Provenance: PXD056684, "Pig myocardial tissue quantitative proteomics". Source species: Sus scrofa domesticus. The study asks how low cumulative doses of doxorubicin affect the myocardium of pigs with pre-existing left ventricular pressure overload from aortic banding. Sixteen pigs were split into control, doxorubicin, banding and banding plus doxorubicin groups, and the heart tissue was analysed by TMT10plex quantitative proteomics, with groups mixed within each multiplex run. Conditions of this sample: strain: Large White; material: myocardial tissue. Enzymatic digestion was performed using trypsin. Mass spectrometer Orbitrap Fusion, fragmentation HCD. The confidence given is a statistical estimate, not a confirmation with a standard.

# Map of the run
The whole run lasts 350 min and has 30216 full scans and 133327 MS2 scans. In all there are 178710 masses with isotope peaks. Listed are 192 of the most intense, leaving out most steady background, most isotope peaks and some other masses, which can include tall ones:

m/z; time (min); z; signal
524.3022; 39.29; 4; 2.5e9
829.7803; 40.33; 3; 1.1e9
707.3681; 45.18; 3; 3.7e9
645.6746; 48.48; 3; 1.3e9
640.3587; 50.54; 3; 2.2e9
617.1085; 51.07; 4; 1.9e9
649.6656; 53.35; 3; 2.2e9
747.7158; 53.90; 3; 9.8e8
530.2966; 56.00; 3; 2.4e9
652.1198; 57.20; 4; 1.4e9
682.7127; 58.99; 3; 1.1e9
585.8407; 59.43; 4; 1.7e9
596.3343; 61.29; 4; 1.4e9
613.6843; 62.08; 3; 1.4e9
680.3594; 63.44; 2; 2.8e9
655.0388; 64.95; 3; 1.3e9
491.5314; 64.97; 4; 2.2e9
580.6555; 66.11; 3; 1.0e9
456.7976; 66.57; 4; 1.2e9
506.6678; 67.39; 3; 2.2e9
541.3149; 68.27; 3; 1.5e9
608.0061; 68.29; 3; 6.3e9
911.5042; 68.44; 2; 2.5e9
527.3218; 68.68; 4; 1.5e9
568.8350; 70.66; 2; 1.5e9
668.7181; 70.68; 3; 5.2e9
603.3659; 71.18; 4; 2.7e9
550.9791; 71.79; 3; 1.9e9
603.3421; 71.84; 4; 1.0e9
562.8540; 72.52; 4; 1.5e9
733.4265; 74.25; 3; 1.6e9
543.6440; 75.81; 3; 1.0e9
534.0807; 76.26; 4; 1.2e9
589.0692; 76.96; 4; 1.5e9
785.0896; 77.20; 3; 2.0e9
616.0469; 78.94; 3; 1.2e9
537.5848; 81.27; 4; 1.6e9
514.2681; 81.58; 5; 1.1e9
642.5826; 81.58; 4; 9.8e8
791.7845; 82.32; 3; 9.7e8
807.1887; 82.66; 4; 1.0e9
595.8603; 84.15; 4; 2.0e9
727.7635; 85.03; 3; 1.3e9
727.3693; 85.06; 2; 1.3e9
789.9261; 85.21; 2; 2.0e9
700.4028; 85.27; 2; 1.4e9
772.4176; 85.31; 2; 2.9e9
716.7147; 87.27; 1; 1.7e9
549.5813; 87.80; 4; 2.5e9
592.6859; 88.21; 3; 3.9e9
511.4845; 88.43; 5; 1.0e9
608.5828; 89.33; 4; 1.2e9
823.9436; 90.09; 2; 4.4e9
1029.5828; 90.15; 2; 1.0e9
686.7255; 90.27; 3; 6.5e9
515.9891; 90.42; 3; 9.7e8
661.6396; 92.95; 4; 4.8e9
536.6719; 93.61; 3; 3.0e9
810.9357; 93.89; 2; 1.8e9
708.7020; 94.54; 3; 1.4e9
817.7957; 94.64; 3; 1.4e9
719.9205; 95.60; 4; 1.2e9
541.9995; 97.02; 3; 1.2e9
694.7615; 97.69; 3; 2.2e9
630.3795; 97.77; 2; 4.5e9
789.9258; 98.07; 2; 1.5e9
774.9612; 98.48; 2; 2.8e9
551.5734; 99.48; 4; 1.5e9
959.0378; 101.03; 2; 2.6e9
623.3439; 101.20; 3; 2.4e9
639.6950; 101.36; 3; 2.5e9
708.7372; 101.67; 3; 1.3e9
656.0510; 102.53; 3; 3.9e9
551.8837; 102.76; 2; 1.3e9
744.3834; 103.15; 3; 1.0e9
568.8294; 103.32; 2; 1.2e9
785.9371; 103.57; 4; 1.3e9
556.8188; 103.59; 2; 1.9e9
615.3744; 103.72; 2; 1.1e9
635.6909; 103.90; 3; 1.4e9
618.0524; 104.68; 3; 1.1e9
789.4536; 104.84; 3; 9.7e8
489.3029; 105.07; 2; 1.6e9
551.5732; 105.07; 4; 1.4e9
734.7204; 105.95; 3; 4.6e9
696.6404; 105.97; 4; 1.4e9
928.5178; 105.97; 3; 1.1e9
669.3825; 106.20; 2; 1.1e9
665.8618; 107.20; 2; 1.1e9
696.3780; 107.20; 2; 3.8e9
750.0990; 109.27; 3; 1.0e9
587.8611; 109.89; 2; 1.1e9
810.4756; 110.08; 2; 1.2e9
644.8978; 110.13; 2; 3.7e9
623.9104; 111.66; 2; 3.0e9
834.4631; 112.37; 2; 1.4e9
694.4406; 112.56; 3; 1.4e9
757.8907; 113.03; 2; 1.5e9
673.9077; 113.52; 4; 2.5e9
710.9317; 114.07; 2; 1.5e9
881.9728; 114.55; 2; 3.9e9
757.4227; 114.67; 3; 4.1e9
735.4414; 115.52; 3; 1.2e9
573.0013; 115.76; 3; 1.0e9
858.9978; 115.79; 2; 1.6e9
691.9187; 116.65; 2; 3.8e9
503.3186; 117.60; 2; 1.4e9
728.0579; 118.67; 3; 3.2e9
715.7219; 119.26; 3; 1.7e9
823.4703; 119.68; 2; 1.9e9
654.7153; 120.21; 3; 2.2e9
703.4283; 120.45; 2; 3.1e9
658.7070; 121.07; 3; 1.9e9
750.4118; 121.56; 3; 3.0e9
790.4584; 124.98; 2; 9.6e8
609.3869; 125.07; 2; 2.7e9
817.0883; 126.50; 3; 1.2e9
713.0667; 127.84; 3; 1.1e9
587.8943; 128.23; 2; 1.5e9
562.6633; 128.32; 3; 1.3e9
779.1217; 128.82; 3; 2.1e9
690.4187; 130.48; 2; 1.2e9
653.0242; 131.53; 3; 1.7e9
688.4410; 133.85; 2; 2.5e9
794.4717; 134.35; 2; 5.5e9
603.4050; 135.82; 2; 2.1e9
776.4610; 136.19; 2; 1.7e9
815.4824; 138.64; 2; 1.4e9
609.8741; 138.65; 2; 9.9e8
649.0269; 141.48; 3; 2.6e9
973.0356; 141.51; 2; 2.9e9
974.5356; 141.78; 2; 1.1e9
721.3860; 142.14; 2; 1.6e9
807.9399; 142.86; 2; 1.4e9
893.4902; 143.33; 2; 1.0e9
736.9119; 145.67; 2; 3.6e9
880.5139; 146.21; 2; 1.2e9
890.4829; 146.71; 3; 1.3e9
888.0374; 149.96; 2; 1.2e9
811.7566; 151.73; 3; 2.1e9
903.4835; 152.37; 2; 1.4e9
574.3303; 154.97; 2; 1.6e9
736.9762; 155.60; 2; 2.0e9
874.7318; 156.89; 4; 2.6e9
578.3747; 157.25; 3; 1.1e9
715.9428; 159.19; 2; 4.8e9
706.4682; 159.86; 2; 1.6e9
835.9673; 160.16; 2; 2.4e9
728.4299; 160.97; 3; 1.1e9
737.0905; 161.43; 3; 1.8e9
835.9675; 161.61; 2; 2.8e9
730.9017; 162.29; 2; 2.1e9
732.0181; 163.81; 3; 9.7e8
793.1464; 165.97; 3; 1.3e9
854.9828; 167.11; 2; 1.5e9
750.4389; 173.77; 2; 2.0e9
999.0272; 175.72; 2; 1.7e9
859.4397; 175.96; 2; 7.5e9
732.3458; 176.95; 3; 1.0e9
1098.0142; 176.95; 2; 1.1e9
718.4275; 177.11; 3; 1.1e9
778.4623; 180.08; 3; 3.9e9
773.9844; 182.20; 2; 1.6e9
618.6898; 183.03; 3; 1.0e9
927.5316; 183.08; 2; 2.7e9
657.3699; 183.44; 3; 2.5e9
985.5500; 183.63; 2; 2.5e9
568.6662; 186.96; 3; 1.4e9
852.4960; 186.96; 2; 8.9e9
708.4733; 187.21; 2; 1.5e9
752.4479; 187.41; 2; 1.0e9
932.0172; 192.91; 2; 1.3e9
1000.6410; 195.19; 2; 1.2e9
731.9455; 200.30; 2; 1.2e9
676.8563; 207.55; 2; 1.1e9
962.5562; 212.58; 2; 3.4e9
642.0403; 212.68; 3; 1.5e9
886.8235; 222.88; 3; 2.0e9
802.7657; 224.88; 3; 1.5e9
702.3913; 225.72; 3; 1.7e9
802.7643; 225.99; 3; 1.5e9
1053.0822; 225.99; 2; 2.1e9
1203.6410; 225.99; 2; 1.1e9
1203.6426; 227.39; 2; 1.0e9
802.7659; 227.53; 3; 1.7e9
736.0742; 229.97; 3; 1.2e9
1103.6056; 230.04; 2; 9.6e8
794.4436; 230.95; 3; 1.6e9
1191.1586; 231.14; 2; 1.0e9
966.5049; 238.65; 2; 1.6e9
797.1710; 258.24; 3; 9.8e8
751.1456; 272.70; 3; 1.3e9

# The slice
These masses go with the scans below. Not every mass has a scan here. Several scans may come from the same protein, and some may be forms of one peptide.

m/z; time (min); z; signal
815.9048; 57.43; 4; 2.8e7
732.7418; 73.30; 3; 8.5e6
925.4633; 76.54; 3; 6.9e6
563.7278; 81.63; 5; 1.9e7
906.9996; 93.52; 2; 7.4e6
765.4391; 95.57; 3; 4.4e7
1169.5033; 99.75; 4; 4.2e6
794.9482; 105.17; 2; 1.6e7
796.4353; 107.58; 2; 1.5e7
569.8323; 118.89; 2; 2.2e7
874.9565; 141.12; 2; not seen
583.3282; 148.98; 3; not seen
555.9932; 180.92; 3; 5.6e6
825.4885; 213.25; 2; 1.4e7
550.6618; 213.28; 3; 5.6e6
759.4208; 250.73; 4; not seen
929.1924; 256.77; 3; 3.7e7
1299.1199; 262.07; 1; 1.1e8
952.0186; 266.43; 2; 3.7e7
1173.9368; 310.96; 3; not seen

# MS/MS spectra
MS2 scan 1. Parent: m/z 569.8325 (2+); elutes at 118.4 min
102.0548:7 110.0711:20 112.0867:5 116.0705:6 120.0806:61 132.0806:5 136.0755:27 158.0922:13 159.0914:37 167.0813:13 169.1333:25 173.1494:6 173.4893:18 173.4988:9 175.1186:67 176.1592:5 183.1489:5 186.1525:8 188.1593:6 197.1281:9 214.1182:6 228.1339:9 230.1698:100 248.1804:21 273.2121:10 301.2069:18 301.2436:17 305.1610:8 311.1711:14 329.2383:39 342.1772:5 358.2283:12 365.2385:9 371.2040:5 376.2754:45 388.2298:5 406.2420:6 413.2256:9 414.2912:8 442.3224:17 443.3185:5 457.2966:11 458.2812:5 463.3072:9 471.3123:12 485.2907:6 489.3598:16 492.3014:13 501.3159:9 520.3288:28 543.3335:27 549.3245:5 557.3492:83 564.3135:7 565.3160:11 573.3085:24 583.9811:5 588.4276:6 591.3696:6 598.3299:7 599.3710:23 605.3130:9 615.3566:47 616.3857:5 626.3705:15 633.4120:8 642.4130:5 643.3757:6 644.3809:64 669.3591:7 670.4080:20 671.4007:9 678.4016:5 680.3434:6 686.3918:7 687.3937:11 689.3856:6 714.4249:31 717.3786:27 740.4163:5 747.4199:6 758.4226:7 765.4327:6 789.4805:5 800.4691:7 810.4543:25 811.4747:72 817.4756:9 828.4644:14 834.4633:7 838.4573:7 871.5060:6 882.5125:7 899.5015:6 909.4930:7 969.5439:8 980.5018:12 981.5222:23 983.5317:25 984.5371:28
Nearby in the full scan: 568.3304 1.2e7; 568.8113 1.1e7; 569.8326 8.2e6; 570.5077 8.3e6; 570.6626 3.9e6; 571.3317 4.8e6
Possible identities: {"[+229.1629]-AGLQAFFR": "near certain"}
Protein: Ceruloplasmin (I3VKE6)
Assigned peaks:
| m/z | ion |
|---|---|
| 175.1186 | y(1) |
| 838.4573 | y(7) |
| 301.2069 | b(1) |
| 358.2283 | b(2) |
| 471.3123 | b(3) |
| 599.3710 | b(4) |
| 670.4080 | b(5) |
| 817.4756 | b(6) |
| 158.0922 | y(1)-NH3 |
| 305.1610 | y(2)-NH3 |
| 273.2121 | a(1) |
| 443.3185 | a(3) |
| 642.4130 | a(5) |
| 789.4805 | a(6) |
| 112.0867 | imm R-NH3 |
| 120.0806 | imm F |
| 230.1698 | cleaved tag |
Looks chimeric with: [+229.1629]-VLDSPSAPVNLNVR (3+), giving y(3) 388.2298, b(2) 442.3224, y(4) 501.3159, b(3) 557.3492, y(5) 615.3566, b(4) 644.3809, y(6) 714.4249, y(7) 811.4747, b(6) 828.4644, y(8) 882.5125, b(7) 899.5015, y(9) 969.5439

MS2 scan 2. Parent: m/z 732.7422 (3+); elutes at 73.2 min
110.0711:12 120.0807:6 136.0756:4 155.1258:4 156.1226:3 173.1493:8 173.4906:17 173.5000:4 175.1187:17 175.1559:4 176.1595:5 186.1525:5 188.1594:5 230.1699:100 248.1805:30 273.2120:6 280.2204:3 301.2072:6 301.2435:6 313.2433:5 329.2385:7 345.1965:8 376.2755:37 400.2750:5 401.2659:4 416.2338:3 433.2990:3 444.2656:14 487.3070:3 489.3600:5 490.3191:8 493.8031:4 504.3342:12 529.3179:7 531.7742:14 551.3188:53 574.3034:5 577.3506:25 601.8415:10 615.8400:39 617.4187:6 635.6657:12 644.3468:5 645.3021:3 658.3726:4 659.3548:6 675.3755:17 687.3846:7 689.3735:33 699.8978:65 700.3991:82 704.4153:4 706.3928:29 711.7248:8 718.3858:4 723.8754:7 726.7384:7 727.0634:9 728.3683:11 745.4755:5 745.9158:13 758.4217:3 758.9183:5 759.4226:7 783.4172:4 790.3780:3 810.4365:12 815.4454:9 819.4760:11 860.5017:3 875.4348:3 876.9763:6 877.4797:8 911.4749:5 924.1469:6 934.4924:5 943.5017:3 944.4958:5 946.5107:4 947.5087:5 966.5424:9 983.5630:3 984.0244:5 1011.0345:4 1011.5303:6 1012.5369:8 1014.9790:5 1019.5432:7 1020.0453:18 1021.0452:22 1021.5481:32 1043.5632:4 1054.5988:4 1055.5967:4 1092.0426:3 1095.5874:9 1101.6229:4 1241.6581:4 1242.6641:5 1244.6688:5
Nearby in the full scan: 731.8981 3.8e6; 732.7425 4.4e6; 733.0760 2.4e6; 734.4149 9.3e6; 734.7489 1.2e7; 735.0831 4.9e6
Possible identities: {"[+229.1629]-VDK[+229.1629]ANDEFIESNK[+229.1629]": "near certain"}
Protein: Ceruloplasmin (I3VKE6)
Assigned peaks:
| m/z | ion |
|---|---|
| 376.2755 | y(1) |
| 490.3191 | y(2) |
| 577.3506 | y(3) |
| 706.3928 | y(4) |
| 819.4760 | y(5) |
| 966.5424 | y(6) |
| 1095.5874 | y(7) |
| 876.9763 | y(11) 2+ |
| 934.4924 | y(12) 2+ |
| 329.2385 | b(1) |
| 444.2656 | b(2) |
| 401.2659 | b(3) 2+ |
| 493.8031 | b(5) 2+ |
| 1101.6229 | b(6) |
| 551.3188 | b(6) 2+ |
| 615.8400 | b(7) 2+ |
| 689.3735 | b(8) 2+ |
| 745.9158 | b(9) 2+ |
| 810.4365 | b(10) 2+ |
| 301.2435 | a(1) |
| 726.7384 | parent-H2O 3+ |
| 727.0634 | parent-NH3 3+ |
| 658.3726 | int DK[+229.1629]AN |
| 120.0807 | imm F |
| 230.1699 | cleaved tag |
| 877.4797 | y(11) 2+ 13C |
Looks chimeric with: [+229.1629]-AVEDRFDQQK[+229.1629]NDYDQLQK[+229.1629] (4+), giving b(2) 400.2750, y(2) 504.3342, b(3) 529.3179, y(3) 617.4187, b(4) 644.3468, y(4) 745.4755, y(5) 860.5017, b(6) 947.5087

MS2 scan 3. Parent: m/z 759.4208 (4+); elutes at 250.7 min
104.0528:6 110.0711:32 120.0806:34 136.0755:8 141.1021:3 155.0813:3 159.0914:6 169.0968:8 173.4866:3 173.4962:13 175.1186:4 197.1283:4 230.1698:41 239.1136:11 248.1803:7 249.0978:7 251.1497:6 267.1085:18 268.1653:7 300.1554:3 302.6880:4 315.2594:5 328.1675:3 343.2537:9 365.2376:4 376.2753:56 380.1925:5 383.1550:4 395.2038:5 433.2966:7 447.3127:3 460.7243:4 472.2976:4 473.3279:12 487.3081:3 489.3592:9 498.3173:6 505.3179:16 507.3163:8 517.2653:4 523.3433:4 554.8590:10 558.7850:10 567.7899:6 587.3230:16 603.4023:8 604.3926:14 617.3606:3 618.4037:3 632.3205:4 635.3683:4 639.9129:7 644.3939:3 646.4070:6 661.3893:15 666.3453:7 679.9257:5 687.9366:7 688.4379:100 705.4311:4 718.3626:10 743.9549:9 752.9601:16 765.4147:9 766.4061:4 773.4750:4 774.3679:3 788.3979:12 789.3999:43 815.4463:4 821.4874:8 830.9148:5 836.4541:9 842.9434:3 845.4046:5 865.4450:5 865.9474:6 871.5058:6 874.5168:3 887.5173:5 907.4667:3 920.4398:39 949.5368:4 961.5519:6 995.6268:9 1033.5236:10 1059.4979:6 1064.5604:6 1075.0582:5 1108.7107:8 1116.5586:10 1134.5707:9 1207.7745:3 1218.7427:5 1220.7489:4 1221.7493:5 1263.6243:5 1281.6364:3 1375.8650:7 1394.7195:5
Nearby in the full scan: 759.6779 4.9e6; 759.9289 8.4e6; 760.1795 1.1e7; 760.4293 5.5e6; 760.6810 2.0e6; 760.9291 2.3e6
Possible identities: {"[+229.1629]-MYYSAVDPTK[+229.1629]DIFTGLIGPMK[+229.1629]": "very likely"}
Protein: Ceruloplasmin (I3VKE6)
Assigned peaks:
| m/z | ion |
|---|---|
| 376.2753 | y(1) |
| 507.3163 | y(2) |
| 302.6880 | y(3) 2+ |
| 661.3893 | y(4) |
| 774.3679 | b(4) |
| 845.4046 | b(5) |
| 1059.4979 | b(7) |
| 865.4450 | b(11) 2+ |
| 644.3939 | y(10)-H2O 2+ |
| 104.0528 | imm M |
| 120.0806 | imm F |
| 136.0755 | imm Y |
| 230.1698 | cleaved tag |
| 865.9474 | b(11) 2+ 13C |

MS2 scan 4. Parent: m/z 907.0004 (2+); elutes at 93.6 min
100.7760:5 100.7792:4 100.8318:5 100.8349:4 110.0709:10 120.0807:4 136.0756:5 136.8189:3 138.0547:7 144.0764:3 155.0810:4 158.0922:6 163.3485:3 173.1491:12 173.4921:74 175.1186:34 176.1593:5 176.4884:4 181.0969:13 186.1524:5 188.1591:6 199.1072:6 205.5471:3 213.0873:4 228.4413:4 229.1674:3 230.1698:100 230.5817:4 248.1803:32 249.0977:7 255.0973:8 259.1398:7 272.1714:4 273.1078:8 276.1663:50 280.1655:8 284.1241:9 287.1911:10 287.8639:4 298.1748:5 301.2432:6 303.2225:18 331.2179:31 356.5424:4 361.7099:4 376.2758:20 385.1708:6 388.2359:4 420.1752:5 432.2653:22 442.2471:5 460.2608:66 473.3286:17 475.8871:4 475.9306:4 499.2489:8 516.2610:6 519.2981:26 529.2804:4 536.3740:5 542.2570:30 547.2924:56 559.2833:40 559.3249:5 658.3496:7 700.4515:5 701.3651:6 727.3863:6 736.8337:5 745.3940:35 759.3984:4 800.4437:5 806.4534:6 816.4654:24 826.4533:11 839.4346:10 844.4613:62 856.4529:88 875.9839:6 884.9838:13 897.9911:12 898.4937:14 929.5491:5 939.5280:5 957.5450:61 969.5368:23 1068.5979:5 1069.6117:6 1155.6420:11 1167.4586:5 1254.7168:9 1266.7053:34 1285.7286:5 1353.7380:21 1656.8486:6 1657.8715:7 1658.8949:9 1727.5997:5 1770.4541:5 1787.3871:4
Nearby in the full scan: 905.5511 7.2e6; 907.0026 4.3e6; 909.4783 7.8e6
Possible identities: {"[+229.1629]-TESPTVIPTVPGETR": "near certain"}
Protein: Ceruloplasmin (I3VKE6)
Assigned peaks:
| m/z | ion |
|---|---|
| 175.1186 | y(1) |
| 276.1663 | y(2) |
| 559.2833 | y(5) |
| 658.3496 | y(6) |
| 759.3984 | y(7) |
| 856.4529 | y(8) |
| 969.5368 | y(9) |
| 1068.5979 | y(10) |
| 1266.7053 | y(12) |
| 1353.7380 | y(13) |
| 331.2179 | b(1) |
| 460.2608 | b(2) |
| 547.2924 | b(3) |
| 745.3940 | b(5) |
| 844.4613 | b(6) |
| 957.5450 | b(7) |
| 1155.6420 | b(9) |
| 1254.7168 | b(10) |
| 158.0922 | y(1)-NH3 |
| 259.1398 | y(2)-NH3 |
| 542.2570 | y(5)-NH3 |
| 442.2471 | b(2)-H2O |
| 529.2804 | b(3)-H2O |
| 727.3863 | b(5)-H2O |
| 826.4533 | b(6)-H2O |
| 939.5280 | b(7)-H2O |
| 303.2225 | a(1) |
| 432.2653 | a(2) |
| 519.2981 | a(3) |
| 816.4654 | a(6) |
| 929.5491 | a(7) |
| 897.9911 | parent-H2O 2+ |
| 898.4937 | parent-NH3 2+ |
| 155.0810 | int PG |
| 181.0969 | int PT-H2O |
| 199.1072 | int PT |
| 280.1655 | int PTV-H2O |
| 284.1241 | int PGE |
| 298.1748 | int PTV |
| 385.1708 | int PGET |
| 230.1698 | cleaved tag |

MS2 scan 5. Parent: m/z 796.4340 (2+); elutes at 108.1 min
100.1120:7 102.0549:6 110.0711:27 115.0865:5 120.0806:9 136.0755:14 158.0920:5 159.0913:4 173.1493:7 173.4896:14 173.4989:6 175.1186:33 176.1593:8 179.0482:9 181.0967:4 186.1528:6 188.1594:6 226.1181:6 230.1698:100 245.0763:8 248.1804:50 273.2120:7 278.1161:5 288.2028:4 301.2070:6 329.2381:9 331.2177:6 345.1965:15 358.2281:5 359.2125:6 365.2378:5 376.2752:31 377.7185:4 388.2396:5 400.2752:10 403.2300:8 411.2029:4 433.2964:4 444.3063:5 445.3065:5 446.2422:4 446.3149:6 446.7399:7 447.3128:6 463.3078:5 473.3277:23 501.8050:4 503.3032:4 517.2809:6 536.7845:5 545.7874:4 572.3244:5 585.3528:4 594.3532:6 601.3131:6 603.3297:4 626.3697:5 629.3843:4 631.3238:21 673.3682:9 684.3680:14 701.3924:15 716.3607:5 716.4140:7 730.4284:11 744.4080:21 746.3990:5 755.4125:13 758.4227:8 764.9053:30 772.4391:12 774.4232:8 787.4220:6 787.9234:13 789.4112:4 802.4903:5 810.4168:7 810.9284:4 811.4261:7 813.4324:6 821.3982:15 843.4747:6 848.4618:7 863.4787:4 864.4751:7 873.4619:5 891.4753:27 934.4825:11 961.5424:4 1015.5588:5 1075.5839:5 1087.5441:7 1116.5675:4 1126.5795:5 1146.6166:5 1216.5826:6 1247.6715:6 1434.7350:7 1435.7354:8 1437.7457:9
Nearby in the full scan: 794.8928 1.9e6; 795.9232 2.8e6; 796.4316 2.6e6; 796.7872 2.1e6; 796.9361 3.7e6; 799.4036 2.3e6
Possible identities: {"[+229.1629]-DTANLFPQTSLR": "near certain"}
Protein: Ceruloplasmin (I3VKE6)
Assigned peaks:
| m/z | ion |
|---|---|
| 175.1186 | y(1) |
| 288.2028 | y(2) |
| 701.3924 | y(6) |
| 848.4618 | y(7) |
| 961.5424 | y(8) |
| 1075.5839 | y(9) |
| 1146.6166 | y(10) |
| 1247.6715 | y(11) |
| 345.1965 | b(1) |
| 446.2422 | b(2) |
| 517.2809 | b(3) |
| 631.3238 | b(4) |
| 744.4080 | b(5) |
| 891.4753 | b(6) |
| 158.0920 | y(1)-NH3 |
| 684.3680 | y(6)-NH3 |
| 873.4619 | b(6)-H2O |
| 603.3297 | a(4) |
| 716.4140 | a(5) |
| 863.4787 | a(6) |
| 787.4220 | parent-H2O 2+ |
| 787.9234 | parent-NH3 2+ |
| 120.0806 | imm F |
| 230.1698 | cleaved tag |

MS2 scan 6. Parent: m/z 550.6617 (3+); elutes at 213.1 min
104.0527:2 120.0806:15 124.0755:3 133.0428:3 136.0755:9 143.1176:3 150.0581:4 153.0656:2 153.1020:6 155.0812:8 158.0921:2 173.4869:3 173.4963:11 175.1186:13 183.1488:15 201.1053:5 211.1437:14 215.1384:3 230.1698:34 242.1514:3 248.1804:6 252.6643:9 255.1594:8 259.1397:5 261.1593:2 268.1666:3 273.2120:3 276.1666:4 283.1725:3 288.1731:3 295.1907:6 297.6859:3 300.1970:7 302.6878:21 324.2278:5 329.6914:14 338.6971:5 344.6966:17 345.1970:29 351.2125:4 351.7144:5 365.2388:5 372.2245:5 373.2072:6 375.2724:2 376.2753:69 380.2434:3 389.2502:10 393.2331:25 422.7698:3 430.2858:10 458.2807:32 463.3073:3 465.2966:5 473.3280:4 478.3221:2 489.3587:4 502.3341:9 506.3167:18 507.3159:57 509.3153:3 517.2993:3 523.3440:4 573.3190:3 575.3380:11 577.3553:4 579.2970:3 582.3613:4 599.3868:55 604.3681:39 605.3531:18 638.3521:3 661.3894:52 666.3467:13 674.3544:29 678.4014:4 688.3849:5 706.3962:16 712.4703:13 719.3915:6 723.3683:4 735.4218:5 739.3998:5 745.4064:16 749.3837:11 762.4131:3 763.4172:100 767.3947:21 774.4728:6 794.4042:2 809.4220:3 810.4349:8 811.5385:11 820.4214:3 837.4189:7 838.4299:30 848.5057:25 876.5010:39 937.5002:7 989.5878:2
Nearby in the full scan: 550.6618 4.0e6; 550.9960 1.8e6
Compared with scan 3, the neutral mass is about 1384.69 Da lighter. The peaks in common include that scan's y(1), y(2), y(3) 2+ and y(4).
Possible identities: {"[+229.1629]-DIFTGLIGPMK[+229.1629]": "near certain"}
Protein: Ceruloplasmin (I3VKE6)
Assigned peaks:
| m/z | ion |
|---|---|
| 376.2753 | y(1) |
| 507.3159 | y(2) |
| 604.3681 | y(3) |
| 302.6878 | y(3) 2+ |
| 661.3894 | y(4) |
| 774.4728 | y(5) |
| 345.1970 | b(1) |
| 458.2807 | b(2) |
| 605.3531 | b(3) |
| 706.3962 | b(4) |
| 763.4172 | b(5) |
| 876.5010 | b(6) |
| 989.5878 | b(7) |
| 688.3849 | b(4)-H2O |
| 745.4064 | b(5)-H2O |
| 430.2858 | a(2) |
| 577.3553 | a(3) |
| 678.4014 | a(4) |
| 735.4218 | a(5) |
| 848.5057 | a(6) |
| 155.0812 | int GP |
| 261.1593 | int IF |
| 268.1666 | int IGP |
| 104.0527 | imm M |
| 120.0806 | imm F |
| 230.1698 | cleaved tag |

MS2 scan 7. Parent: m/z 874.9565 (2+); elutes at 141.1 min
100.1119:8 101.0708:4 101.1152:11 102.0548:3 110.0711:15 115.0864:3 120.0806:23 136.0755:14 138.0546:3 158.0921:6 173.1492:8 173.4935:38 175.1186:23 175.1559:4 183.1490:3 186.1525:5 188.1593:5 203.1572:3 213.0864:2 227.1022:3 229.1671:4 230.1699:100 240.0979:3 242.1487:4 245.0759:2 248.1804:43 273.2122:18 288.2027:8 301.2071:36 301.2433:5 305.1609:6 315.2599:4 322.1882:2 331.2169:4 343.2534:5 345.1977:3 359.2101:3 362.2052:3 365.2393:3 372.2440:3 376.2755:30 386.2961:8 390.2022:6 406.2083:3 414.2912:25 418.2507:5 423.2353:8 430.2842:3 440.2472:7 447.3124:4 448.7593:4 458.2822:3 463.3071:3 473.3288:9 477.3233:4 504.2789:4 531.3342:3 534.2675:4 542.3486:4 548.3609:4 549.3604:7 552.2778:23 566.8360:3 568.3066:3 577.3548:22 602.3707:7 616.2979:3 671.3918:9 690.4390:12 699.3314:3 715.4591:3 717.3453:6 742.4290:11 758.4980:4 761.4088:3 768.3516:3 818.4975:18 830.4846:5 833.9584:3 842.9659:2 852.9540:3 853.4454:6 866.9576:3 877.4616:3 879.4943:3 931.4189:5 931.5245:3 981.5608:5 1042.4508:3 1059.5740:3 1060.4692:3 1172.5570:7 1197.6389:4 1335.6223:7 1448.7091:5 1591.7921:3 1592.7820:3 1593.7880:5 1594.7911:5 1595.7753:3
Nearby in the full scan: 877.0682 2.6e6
Possible identities: {"[+229.1629]-AIYLQYTDETFR": "near certain"}
Protein: Ceruloplasmin (I3VKE6)
Assigned peaks:
| m/z | ion |
|---|---|
| 175.1186 | y(1) |
| 322.1882 | y(2) |
| 423.2353 | y(3) |
| 552.2778 | y(4) |
| 768.3516 | y(6) |
| 931.4189 | y(7) |
| 1172.5570 | y(9) |
| 1335.6223 | y(10) |
| 1448.7091 | y(11) |
| 301.2071 | b(1) |
| 414.2912 | b(2) |
| 577.3548 | b(3) |
| 690.4390 | b(4) |
| 818.4975 | b(5) |
| 981.5608 | b(6) |
| 1197.6389 | b(8) |
| 158.0921 | y(1)-NH3 |
| 305.1609 | y(2)-NH3 |
| 406.2083 | y(3)-NH3 |
| 534.2675 | y(4)-H2O |
| 1042.4508 | y(8)-NH3 |
| 273.2122 | a(1) |
| 386.2961 | a(2) |
| 549.3604 | a(3) |
| 101.0708 | imm Q |
| 102.0548 | imm E |
| 120.0806 | imm F |
| 136.0755 | imm Y |
| 230.1699 | cleaved tag |

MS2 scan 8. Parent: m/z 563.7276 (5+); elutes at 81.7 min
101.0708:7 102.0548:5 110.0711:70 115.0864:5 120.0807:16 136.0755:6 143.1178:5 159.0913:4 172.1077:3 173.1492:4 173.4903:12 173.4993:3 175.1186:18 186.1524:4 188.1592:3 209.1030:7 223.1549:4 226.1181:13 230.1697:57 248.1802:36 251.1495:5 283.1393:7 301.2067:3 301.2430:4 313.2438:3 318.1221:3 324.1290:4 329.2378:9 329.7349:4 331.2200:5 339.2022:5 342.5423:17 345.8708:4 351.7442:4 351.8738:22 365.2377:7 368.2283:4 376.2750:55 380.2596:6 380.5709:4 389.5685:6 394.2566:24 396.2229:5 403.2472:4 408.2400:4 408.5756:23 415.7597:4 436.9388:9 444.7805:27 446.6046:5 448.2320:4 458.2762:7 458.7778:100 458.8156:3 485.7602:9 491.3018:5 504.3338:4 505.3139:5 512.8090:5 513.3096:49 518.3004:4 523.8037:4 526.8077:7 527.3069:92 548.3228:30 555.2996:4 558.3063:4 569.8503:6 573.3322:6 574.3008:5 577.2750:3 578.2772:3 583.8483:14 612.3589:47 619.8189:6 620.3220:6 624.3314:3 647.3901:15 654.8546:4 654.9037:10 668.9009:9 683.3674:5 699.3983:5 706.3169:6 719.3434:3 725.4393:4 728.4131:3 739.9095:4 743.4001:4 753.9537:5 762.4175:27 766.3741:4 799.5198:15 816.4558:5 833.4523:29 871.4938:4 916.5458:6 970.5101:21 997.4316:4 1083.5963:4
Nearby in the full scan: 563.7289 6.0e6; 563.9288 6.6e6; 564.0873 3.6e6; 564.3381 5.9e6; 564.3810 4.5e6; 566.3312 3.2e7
Possible identities: {"[+229.1629]-AK[+229.1629]EEHLGILGPQLHADVGDK[+229.1629]": "near certain"}
Protein: Ceruloplasmin (I3VKE6)
Assigned peaks:
| m/z | ion |
|---|---|
| 376.2750 | y(1) |
| 491.3018 | y(2) |
| 548.3228 | y(3) |
| 647.3901 | y(4) |
| 762.4175 | y(5) |
| 833.4523 | y(6) |
| 970.5101 | y(7) |
| 485.7602 | y(7) 2+ |
| 1083.5963 | y(8) |
| 654.8546 | y(10) 2+ |
| 683.3674 | y(11) 2+ |
| 739.9095 | y(12) 2+ |
| 301.2067 | b(1) |
| 329.7349 | b(2) 2+ |
| 394.2566 | b(3) 2+ |
| 916.5458 | b(4) |
| 458.7778 | b(4) 2+ |
| 527.3069 | b(5) 2+ |
| 351.8738 | b(5) 3+ |
| 583.8483 | b(6) 2+ |
| 389.5685 | b(6) 3+ |
| 612.3589 | b(7) 2+ |
| 408.5756 | b(7) 3+ |
| 668.9009 | b(8) 2+ |
| 725.4393 | b(9) 2+ |
| 753.9537 | b(10) 2+ |
| 816.4558 | y(14)-NH3 2+ |
| 518.3004 | b(5)-H2O 2+ |
| 209.1030 | int HA |
| 223.1549 | int HL-CO |
| 226.1181 | int PQ |
| 251.1495 | int HL |
| 283.1393 | int GPQ |
| 324.1290 | int HAD |
| 339.2022 | int PQL |
| 396.2229 | int LGPQ |
| 101.0708 | imm Q |
| 102.0548 | imm E |
| 110.0711 | imm H |
| 230.1697 | cleaved tag |

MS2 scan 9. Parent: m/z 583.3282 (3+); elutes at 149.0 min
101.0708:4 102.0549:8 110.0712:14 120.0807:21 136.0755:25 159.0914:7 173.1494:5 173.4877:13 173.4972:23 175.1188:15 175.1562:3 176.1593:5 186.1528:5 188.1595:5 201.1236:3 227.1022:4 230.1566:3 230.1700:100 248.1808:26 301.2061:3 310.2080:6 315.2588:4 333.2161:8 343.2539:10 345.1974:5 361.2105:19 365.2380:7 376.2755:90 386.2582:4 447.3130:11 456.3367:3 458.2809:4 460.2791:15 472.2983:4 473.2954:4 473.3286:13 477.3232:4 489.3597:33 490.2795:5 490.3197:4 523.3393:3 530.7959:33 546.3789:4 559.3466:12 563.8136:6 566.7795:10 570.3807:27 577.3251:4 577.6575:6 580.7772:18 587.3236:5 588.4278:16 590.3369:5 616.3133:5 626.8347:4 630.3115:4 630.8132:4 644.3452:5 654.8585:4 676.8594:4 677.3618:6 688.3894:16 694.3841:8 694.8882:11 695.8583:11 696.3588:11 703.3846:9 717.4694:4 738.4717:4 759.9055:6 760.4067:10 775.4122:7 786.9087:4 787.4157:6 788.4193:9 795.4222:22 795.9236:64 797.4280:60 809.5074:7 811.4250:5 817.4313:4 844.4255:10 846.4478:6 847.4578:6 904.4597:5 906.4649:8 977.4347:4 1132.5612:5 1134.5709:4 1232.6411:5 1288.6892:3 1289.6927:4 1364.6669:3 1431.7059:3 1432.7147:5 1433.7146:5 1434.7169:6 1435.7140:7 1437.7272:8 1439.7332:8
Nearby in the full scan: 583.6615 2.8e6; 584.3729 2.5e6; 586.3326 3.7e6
Possible identities: {"[+229.1629]-MVVESAYEVIK[+229.1629] with a sodium ion in place of a proton (+21.982 Da); the site is not settled": "very likely"}
Protein: Ceruloplasmin (I3VKE6)
Assigned peaks:
| m/z | ion |
|---|---|
| 376.2755 | y(1) |
| 489.3597 | y(2) |
| 588.4278 | y(3) |
| 530.7959 | y(7) 2+ |
| 1288.6892 | y(9) |
| 694.3841 | y(10) 2+ |
| 361.2105 | b(1) |
| 460.2791 | b(2) |
| 559.3466 | b(3) |
| 688.3894 | b(4) |
| 333.2161 | a(1) |
| 577.3251 | parent-H2O 3+ |
| 577.6575 | parent-NH3 3+ |
| 102.0549 | imm E |
| 136.0755 | imm Y |
| 230.1700 | cleaved tag |
| 694.8882 | y(10) 2+ 13C |
| 1289.6927 | y(9) 13C |

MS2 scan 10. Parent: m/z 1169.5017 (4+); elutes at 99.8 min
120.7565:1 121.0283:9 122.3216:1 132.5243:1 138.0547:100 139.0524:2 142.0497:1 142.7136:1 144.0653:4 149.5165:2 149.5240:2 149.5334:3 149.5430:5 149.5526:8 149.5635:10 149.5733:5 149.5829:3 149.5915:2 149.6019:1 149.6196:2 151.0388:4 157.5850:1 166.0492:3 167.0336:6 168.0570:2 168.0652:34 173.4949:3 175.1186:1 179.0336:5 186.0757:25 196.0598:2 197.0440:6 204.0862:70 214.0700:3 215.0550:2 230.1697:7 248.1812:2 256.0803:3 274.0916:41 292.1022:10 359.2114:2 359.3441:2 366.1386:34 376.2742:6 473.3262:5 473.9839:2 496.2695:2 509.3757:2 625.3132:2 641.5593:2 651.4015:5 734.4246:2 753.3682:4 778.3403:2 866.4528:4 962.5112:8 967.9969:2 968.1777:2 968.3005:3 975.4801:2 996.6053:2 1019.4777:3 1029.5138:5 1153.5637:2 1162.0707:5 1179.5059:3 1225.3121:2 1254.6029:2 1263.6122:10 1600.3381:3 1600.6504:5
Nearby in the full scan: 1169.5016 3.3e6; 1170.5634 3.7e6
Possible identities: {"[+229.1629]-EHEGAIYPDNTTDFQK[+229.1629], glycosylated (about 2352 Da of glycan, composition uncertain)": "very likely"}
Protein: Ceruloplasmin (I3VKE6)
Assigned peaks:
| m/z | ion |
|---|---|
| 376.2742 | y(1) |
| 651.4015 | y(3) |
| 359.2114 | b(1) |
| 496.2695 | b(2) |
| 625.3132 | b(3) |
| 753.3682 | b(5) |
| 866.4528 | b(6) |
| 1029.5138 | b(7) |
| 138.0547 | oxonium HexNAc fragment |
| 144.0653 | oxonium HexNAc fragment |
| 168.0652 | oxonium HexNAc-2H2O |
| 186.0757 | oxonium HexNAc-H2O |
| 204.0862 | oxonium HexNAc |
| 274.0916 | oxonium NeuAc-H2O |
| 292.1022 | oxonium NeuAc |
| 366.1386 | oxonium HexHexNAc |
| 1162.0707 | Y0 2+ |
| 1263.6122 | Y1 2+ |
| 230.1697 | cleaved tag |

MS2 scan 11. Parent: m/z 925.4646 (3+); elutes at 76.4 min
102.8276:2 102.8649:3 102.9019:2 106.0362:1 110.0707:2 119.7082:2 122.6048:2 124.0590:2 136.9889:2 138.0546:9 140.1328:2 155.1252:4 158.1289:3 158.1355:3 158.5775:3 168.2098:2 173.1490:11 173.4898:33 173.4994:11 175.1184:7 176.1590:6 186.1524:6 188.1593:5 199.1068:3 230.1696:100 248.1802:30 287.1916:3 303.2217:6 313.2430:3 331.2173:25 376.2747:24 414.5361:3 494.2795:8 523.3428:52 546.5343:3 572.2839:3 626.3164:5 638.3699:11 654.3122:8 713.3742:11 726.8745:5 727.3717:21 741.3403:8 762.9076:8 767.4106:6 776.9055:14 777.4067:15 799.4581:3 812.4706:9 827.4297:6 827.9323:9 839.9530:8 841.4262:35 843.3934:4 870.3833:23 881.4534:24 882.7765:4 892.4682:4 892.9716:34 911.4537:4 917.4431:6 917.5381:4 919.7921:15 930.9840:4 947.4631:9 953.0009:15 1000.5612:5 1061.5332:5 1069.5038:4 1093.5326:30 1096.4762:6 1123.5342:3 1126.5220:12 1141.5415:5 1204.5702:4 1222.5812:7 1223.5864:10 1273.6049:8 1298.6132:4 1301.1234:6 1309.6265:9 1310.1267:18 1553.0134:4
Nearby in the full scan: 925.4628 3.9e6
Possible identities: {"[+229.1629]-TYC[+57.0215]SEPEK[+229.1629]VEPDNEDFK[+229.1629]": "near certain"}
Protein: Ceruloplasmin (I3VKE6)
Assigned peaks:
| m/z | ion |
|---|---|
| 376.2747 | y(1) |
| 523.3428 | y(2) |
| 638.3699 | y(3) |
| 767.4106 | y(4) |
| 881.4534 | y(5) |
| 1093.5326 | y(7) |
| 1222.5812 | y(8) |
| 839.9530 | y(10) 2+ |
| 953.0009 | y(12) 2+ |
| 331.2173 | b(1) |
| 494.2795 | b(2) |
| 654.3122 | b(3) |
| 741.3403 | b(4) |
| 870.3833 | b(5) |
| 1096.4762 | b(7) |
| 727.3717 | b(8) 2+ |
| 776.9055 | b(9) 2+ |
| 841.4262 | b(10) 2+ |
| 947.4631 | b(12) 2+ |
| 1126.5220 | b(15) 2+ |
| 1204.5702 | y(8)-H2O |
| 303.2217 | a(1) |
| 626.3164 | a(3) |
| 919.7921 | parent-NH3 3+ |
| 812.4706 | int PEK[+229.1629]VE |
| 230.1696 | cleaved tag |
| 777.4067 | b(9) 2+ 13C |
| 1223.5864 | y(8) 13C |

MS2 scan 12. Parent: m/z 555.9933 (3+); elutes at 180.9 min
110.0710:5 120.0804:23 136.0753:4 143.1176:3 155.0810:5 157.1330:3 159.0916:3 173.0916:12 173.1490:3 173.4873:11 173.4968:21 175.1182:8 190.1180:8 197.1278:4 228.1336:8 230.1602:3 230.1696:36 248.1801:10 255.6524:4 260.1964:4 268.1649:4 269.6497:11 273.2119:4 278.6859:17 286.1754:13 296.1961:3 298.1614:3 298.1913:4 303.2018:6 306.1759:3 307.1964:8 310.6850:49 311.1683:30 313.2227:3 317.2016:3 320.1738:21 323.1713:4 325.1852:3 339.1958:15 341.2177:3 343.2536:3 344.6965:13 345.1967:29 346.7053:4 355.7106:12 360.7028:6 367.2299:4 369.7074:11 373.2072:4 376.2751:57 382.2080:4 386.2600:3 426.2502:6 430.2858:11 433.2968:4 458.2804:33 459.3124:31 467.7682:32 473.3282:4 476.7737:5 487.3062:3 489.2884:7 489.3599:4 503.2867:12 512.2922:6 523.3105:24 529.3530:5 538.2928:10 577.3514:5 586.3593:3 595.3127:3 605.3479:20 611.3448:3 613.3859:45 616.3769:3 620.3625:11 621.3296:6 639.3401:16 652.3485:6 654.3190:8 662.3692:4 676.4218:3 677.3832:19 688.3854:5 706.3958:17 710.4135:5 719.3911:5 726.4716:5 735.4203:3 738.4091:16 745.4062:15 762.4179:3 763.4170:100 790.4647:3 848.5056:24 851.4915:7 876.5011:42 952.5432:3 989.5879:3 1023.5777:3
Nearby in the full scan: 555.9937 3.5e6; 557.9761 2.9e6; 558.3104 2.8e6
Compared with scan 6, the neutral mass is about 15.99 Da heavier. The peaks in common include that scan's b(1), b(2), b(3), b(4), b(5), b(6), b(7) and y(1). Shifted by that mass, divided by the ion's charge: that scan's y(2) to 523.3105, y(3) to 620.3625, y(3) 2+ to 310.6850, y(4) to 677.3832, y(5) to 790.4647.
Possible identities: {"[+229.1629]-DIFTGLIGPM[+15.9949]K[+229.1629]": "near certain"}
Protein: Ceruloplasmin (I3VKE6)
Assigned peaks:
| m/z | ion |
|---|---|
| 376.2751 | y(1) |
| 523.3105 | y(2) |
| 620.3625 | y(3) |
| 310.6850 | y(3) 2+ |
| 677.3832 | y(4) |
| 339.1958 | y(4) 2+ |
| 790.4647 | y(5) |
| 345.1967 | b(1) |
| 458.2804 | b(2) |
| 605.3479 | b(3) |
| 706.3958 | b(4) |
| 763.4170 | b(5) |
| 876.5011 | b(6) |
| 989.5879 | b(7) |
| 459.3124 | y(2)-CH4SO |
| 278.6859 | y(3)-CH4SO 2+ |
| 613.3859 | y(4)-CH4SO |
| 307.1964 | y(4)-CH4SO 2+ |
| 726.4716 | y(5)-CH4SO |
| 688.3854 | b(4)-H2O |
| 745.4062 | b(5)-H2O |
| 317.2016 | a(1) |
| 430.2858 | a(2) |
| 577.3514 | a(3) |
| 735.4203 | a(5) |
| 848.5056 | a(6) |
| 155.0810 | int GP |
| 268.1649 | int IGP |
| 341.2177 | int GLIG |
| 120.0804 | imm F |
| 230.1696 | cleaved tag |

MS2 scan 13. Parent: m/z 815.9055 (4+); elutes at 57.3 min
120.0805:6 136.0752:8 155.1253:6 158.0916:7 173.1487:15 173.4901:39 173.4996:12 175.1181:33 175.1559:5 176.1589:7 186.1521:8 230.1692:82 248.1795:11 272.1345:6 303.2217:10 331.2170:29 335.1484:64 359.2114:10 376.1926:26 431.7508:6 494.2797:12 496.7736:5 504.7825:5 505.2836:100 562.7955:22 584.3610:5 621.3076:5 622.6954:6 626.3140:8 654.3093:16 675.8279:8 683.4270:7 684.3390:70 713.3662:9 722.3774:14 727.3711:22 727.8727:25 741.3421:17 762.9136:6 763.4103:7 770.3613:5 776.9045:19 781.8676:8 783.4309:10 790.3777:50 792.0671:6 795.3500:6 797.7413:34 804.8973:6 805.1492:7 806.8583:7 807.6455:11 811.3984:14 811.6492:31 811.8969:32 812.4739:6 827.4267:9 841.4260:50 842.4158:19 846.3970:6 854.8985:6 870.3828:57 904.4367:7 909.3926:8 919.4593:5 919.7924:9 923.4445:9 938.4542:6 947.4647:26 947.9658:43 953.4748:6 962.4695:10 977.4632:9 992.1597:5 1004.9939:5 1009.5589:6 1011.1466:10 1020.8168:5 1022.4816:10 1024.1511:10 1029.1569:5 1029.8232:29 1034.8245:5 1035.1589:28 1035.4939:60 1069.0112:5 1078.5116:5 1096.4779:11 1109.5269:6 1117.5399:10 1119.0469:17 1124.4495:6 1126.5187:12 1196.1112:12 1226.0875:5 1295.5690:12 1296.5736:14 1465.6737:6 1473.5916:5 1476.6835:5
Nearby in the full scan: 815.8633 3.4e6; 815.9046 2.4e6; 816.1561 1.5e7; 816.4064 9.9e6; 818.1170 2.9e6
Compared with scan 11, this peptide measures about 486.22 Da heavier. Shared peaks include that scan's b(4), b(5), b(7), b(8) 2+, b(9) 2+, b(10) 2+, b(12) 2+ and b(15) 2+. Shifted by that mass, divided by the ion's charge: that scan's y(2) to 1009.5589 (y(6) here), y(12) 2+ to 1196.1112 (y(16) 2+ here).
Possible identities: {"[+229.1629]-TYC[+57.0215]SEPEK[+229.1629]VEPDNEDFK[+229.1629]ESNR": "near certain"}
Protein: Ceruloplasmin (I3VKE6)
Assigned peaks:
| m/z | ion |
|---|---|
| 175.1181 | y(1) |
| 376.1926 | y(3) |
| 431.7508 | y(5) 2+ |
| 1009.5589 | y(6) |
| 505.2836 | y(6) 2+ |
| 562.7955 | y(7) 2+ |
| 684.3390 | y(9) 2+ |
| 790.3777 | y(11) 2+ |
| 854.8985 | y(12) 2+ |
| 904.4367 | y(13) 2+ |
| 722.3774 | y(14) 3+ |
| 1196.1112 | y(16) 2+ |
| 797.7413 | y(16) 3+ |
| 977.4632 | y(20) 3+ |
| 331.2170 | b(1) |
| 494.2797 | b(2) |
| 654.3093 | b(3) |
| 741.3421 | b(4) |
| 870.3828 | b(5) |
| 1096.4779 | b(7) |
| 727.3711 | b(8) 2+ |
| 776.9045 | b(9) 2+ |
| 841.4260 | b(10) 2+ |
| 947.4647 | b(12) 2+ |
| 1069.0112 | b(14) 2+ |
| 1126.5187 | b(15) 2+ |
| 919.4593 | b(17) 3+ |
| 962.4695 | b(18) 3+ |
| 158.0916 | y(1)-NH3 |
| 272.1345 | y(2)-NH3 |
| 496.7736 | y(6)-NH3 2+ |
| 675.8279 | y(9)-NH3 2+ |
| 781.8676 | y(11)-NH3 2+ |
| 938.4542 | b(12)-H2O 2+ |
| 303.2217 | a(1) |
| 626.3140 | a(3) |
| 811.3984 | parent-H2O 4+ |
| 811.6492 | parent-NH3 4+ |
| 584.3610 | int PEK[+229.1629] |
| 683.4270 | int PEK[+229.1629]V |
| 812.4739 | int PEK[+229.1629]VE |
| 120.0805 | imm F |
| 136.0752 | imm Y |
| 230.1692 | cleaved tag |
| 727.8727 | b(8) 2+ 13C |
| 811.8969 | parent-NH3 4+ 13C |
| 919.7924 | b(17) 3+ 13C |
| 947.9658 | b(12) 2+ 13C |
Looks chimeric with: [+229.1629]-EFC[+57.0215]ENLSADC[+57.0215]R (2+), giving y(2) 335.1484, b(4) 795.3500, b(5) 909.3926, b(6) 1022.4816, y(9) 1124.4495, b(9) 1295.5690

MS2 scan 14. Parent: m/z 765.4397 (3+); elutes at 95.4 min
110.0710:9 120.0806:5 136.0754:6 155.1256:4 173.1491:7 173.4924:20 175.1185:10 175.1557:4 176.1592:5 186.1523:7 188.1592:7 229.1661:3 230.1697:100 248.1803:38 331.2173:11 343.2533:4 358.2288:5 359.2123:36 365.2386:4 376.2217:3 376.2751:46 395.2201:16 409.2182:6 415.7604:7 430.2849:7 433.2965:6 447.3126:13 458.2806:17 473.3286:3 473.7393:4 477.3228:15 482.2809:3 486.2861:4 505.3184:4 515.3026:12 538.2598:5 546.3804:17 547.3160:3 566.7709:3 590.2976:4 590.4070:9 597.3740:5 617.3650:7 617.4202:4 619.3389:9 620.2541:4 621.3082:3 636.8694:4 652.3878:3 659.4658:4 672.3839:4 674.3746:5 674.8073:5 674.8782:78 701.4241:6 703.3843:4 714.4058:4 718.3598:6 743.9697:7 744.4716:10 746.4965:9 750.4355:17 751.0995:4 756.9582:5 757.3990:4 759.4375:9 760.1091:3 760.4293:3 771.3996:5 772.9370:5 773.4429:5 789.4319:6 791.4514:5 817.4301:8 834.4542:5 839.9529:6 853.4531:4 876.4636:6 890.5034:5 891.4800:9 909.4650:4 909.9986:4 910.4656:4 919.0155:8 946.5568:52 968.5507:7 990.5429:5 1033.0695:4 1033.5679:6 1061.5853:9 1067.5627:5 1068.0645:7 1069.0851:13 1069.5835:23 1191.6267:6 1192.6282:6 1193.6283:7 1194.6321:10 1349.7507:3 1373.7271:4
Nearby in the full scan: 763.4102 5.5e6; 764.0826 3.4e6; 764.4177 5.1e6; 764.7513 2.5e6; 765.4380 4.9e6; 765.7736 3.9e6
Possible identities: {"[+229.1629]-EVGPTYK[+229.1629]DPVC[+57.0215]LTK[+229.1629]": "near certain"}
Protein: Ceruloplasmin (I3VKE6)
Assigned peaks:
| m/z | ion |
|---|---|
| 376.2751 | y(1) |
| 477.3228 | y(2) |
| 590.4070 | y(3) |
| 750.4355 | y(4) |
| 946.5568 | y(6) |
| 1061.5853 | y(7) |
| 791.4514 | y(9) 2+ |
| 890.5034 | y(11) 2+ |
| 919.0155 | y(12) 2+ |
| 968.5507 | y(13) 2+ |
| 359.2123 | b(1) |
| 458.2806 | b(2) |
| 515.3026 | b(3) |
| 876.4636 | b(6) |
| 617.3650 | b(7) 2+ |
| 674.8782 | b(8) 2+ |
| 772.9370 | b(10) 2+ |
| 714.4058 | b(9)-H2O 2+ |
| 331.2173 | a(1) |
| 430.2849 | a(2) |
| 759.4375 | parent-H2O 3+ |
| 834.4542 | int PTYK[+229.1629]D |
| 136.0754 | imm Y |
| 230.1697 | cleaved tag |
| 773.4429 | b(10) 2+ 13C |

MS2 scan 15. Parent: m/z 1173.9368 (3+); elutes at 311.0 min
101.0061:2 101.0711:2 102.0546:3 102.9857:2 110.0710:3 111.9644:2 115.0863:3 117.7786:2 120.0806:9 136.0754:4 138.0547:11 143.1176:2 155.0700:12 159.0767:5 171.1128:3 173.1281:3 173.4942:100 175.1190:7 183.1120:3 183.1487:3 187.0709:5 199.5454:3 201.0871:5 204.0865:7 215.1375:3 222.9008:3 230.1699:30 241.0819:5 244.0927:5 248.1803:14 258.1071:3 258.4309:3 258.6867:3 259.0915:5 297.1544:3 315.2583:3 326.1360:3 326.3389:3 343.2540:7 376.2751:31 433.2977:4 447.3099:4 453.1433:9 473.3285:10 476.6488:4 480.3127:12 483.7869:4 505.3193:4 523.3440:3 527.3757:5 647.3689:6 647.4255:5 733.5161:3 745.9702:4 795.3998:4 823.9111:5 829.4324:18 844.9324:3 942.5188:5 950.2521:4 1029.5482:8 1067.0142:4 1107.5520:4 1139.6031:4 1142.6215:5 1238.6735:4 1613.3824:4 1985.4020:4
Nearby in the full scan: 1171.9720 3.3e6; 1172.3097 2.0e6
Possible identities: {"[+229.1629]-IHPVSTM[+15.9949]VQGMYGIENEVFLSLPC[+57.0215]VLNAR": "very likely"}
Protein: Ceruloplasmin (I3VKE6)
Assigned peaks:
| m/z | ion |
|---|---|
| 175.1190 | y(1) |
| 829.4324 | y(7) |
| 942.5188 | y(8) |
| 1029.5482 | y(9) |
| 1142.6215 | y(10) |
| 343.2540 | b(1) |
| 480.3127 | b(2) |
| 1238.6735 | b(9) |
| 795.3998 | b(12) 2+ |
| 823.9111 | b(13) 2+ |
| 1107.5520 | b(18)-NH3 2+ |
| 315.2583 | a(1) |
| 101.0711 | imm Q |
| 102.0546 | imm E |
| 110.0710 | imm H |
| 120.0806 | imm F |
| 136.0754 | imm Y |
| 230.1699 | cleaved tag |

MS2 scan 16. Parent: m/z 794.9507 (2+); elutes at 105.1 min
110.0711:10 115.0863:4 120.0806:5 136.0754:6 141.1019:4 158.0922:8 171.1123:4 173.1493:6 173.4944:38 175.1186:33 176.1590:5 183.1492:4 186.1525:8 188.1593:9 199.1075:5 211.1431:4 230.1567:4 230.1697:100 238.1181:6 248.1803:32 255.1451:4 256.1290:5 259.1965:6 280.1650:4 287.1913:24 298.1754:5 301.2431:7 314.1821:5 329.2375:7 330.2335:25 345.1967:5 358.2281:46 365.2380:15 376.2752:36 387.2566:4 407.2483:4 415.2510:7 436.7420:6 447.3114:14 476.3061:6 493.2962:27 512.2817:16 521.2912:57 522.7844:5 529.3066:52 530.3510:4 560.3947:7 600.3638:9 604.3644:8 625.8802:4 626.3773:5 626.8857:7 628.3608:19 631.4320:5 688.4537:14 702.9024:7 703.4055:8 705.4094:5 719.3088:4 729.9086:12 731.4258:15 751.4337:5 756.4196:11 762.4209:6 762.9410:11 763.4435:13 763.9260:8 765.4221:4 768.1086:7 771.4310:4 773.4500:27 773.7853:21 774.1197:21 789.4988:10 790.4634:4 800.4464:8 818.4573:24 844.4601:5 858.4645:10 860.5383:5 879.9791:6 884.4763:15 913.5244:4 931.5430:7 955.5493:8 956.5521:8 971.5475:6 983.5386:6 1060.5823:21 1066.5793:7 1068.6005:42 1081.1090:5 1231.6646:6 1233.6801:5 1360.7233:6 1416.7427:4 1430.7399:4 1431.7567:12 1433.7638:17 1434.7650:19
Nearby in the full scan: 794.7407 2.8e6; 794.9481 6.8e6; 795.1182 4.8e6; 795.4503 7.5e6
Possible identities: {"[+229.1629]-GAYPLSIEPTGVR": "near certain"}
Protein: Ceruloplasmin (I3VKE6)
Assigned peaks:
| m/z | ion |
|---|---|
| 175.1186 | y(1) |
| 529.3066 | y(5) |
| 771.4310 | y(7) |
| 858.4645 | y(8) |
| 971.5475 | y(9) |
| 1068.6005 | y(10) |
| 1231.6646 | y(11) |
| 287.1913 | b(1) |
| 358.2281 | b(2) |
| 521.2912 | b(3) |
| 731.4258 | b(5) |
| 818.4573 | b(6) |
| 931.5430 | b(7) |
| 1060.5823 | b(8) |
| 158.0922 | y(1)-NH3 |
| 314.1821 | y(3)-NH3 |
| 512.2817 | y(5)-NH3 |
| 800.4464 | b(6)-H2O |
| 913.5244 | b(7)-H2O |
| 259.1965 | a(1) |
| 330.2335 | a(2) |
| 493.2962 | a(3) |
| 790.4634 | a(6) |
| 238.1181 | int PTG-H2O |
| 256.1290 | int PTG |
| 280.1650 | int PLS-H2O |
| 298.1754 | int PLS |
| 136.0754 | imm Y |
| 230.1697 | cleaved tag |

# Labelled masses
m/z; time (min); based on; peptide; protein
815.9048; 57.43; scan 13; [+229.1629]-TYC[+57.0215]SEPEK[+229.1629]VEPDNEDFK[+229.1629]ESNR; Ceruloplasmin (I3VKE6)
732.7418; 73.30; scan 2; [+229.1629]-VDK[+229.1629]ANDEFIESNK[+229.1629]; Ceruloplasmin (I3VKE6)
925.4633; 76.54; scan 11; [+229.1629]-TYC[+57.0215]SEPEK[+229.1629]VEPDNEDFK[+229.1629]; Ceruloplasmin (I3VKE6)
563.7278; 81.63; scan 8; [+229.1629]-AK[+229.1629]EEHLGILGPQLHADVGDK[+229.1629]; Ceruloplasmin (I3VKE6)
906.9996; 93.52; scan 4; [+229.1629]-TESPTVIPTVPGETR; Ceruloplasmin (I3VKE6)
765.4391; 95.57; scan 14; [+229.1629]-EVGPTYK[+229.1629]DPVC[+57.0215]LTK[+229.1629]; Ceruloplasmin (I3VKE6)
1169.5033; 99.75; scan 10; [+229.1629]-EHEGAIYPDNTTDFQK[+229.1629] with an N-glycan of about 2352 Da, composition not settled; Ceruloplasmin (I3VKE6)
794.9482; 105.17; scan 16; [+229.1629]-GAYPLSIEPTGVR; Ceruloplasmin (I3VKE6)
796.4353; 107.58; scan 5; [+229.1629]-DTANLFPQTSLR; Ceruloplasmin (I3VKE6)
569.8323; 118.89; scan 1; [+229.1629]-AGLQAFFR; Ceruloplasmin (I3VKE6)
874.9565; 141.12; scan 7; [+229.1629]-AIYLQYTDETFR; Ceruloplasmin (I3VKE6)
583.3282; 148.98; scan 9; [+229.1629]-MVVESAYEVIK[+229.1629] with a sodium ion in place of a proton (+21.982 Da); the site is not settled; Ceruloplasmin (I3VKE6)
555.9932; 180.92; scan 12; [+229.1629]-DIFTGLIGPM[+15.9949]K[+229.1629]; Ceruloplasmin (I3VKE6)
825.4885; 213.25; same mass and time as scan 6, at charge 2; [+229.1629]-DIFTGLIGPMK[+229.1629]; Ceruloplasmin (I3VKE6)
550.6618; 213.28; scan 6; [+229.1629]-DIFTGLIGPMK[+229.1629]; Ceruloplasmin (I3VKE6)
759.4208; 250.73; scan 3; [+229.1629]-MYYSAVDPTK[+229.1629]DIFTGLIGPMK[+229.1629]; Ceruloplasmin (I3VKE6)
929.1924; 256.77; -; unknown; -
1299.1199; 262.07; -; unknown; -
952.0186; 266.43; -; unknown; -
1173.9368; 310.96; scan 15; [+229.1629]-IHPVSTM[+15.9949]VQGMYGIENEVFLSLPC[+57.0215]VLNAR; Ceruloplasmin (I3VKE6)

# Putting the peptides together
- Scans 1, 2, 3, 4, 5, 6, 7, 8, 9, 10, 11, 12, 13, 14, 15 and 16: 15 peptides of Ceruloplasmin (I3VKE6). These scans cover residues 70-81, 129-144, 238-258, 346-353, 469-481, 524-558, 673-684, 800-819, 841-855, 945-957, 1000-1010 and 1037-1065 of its 1100 residues.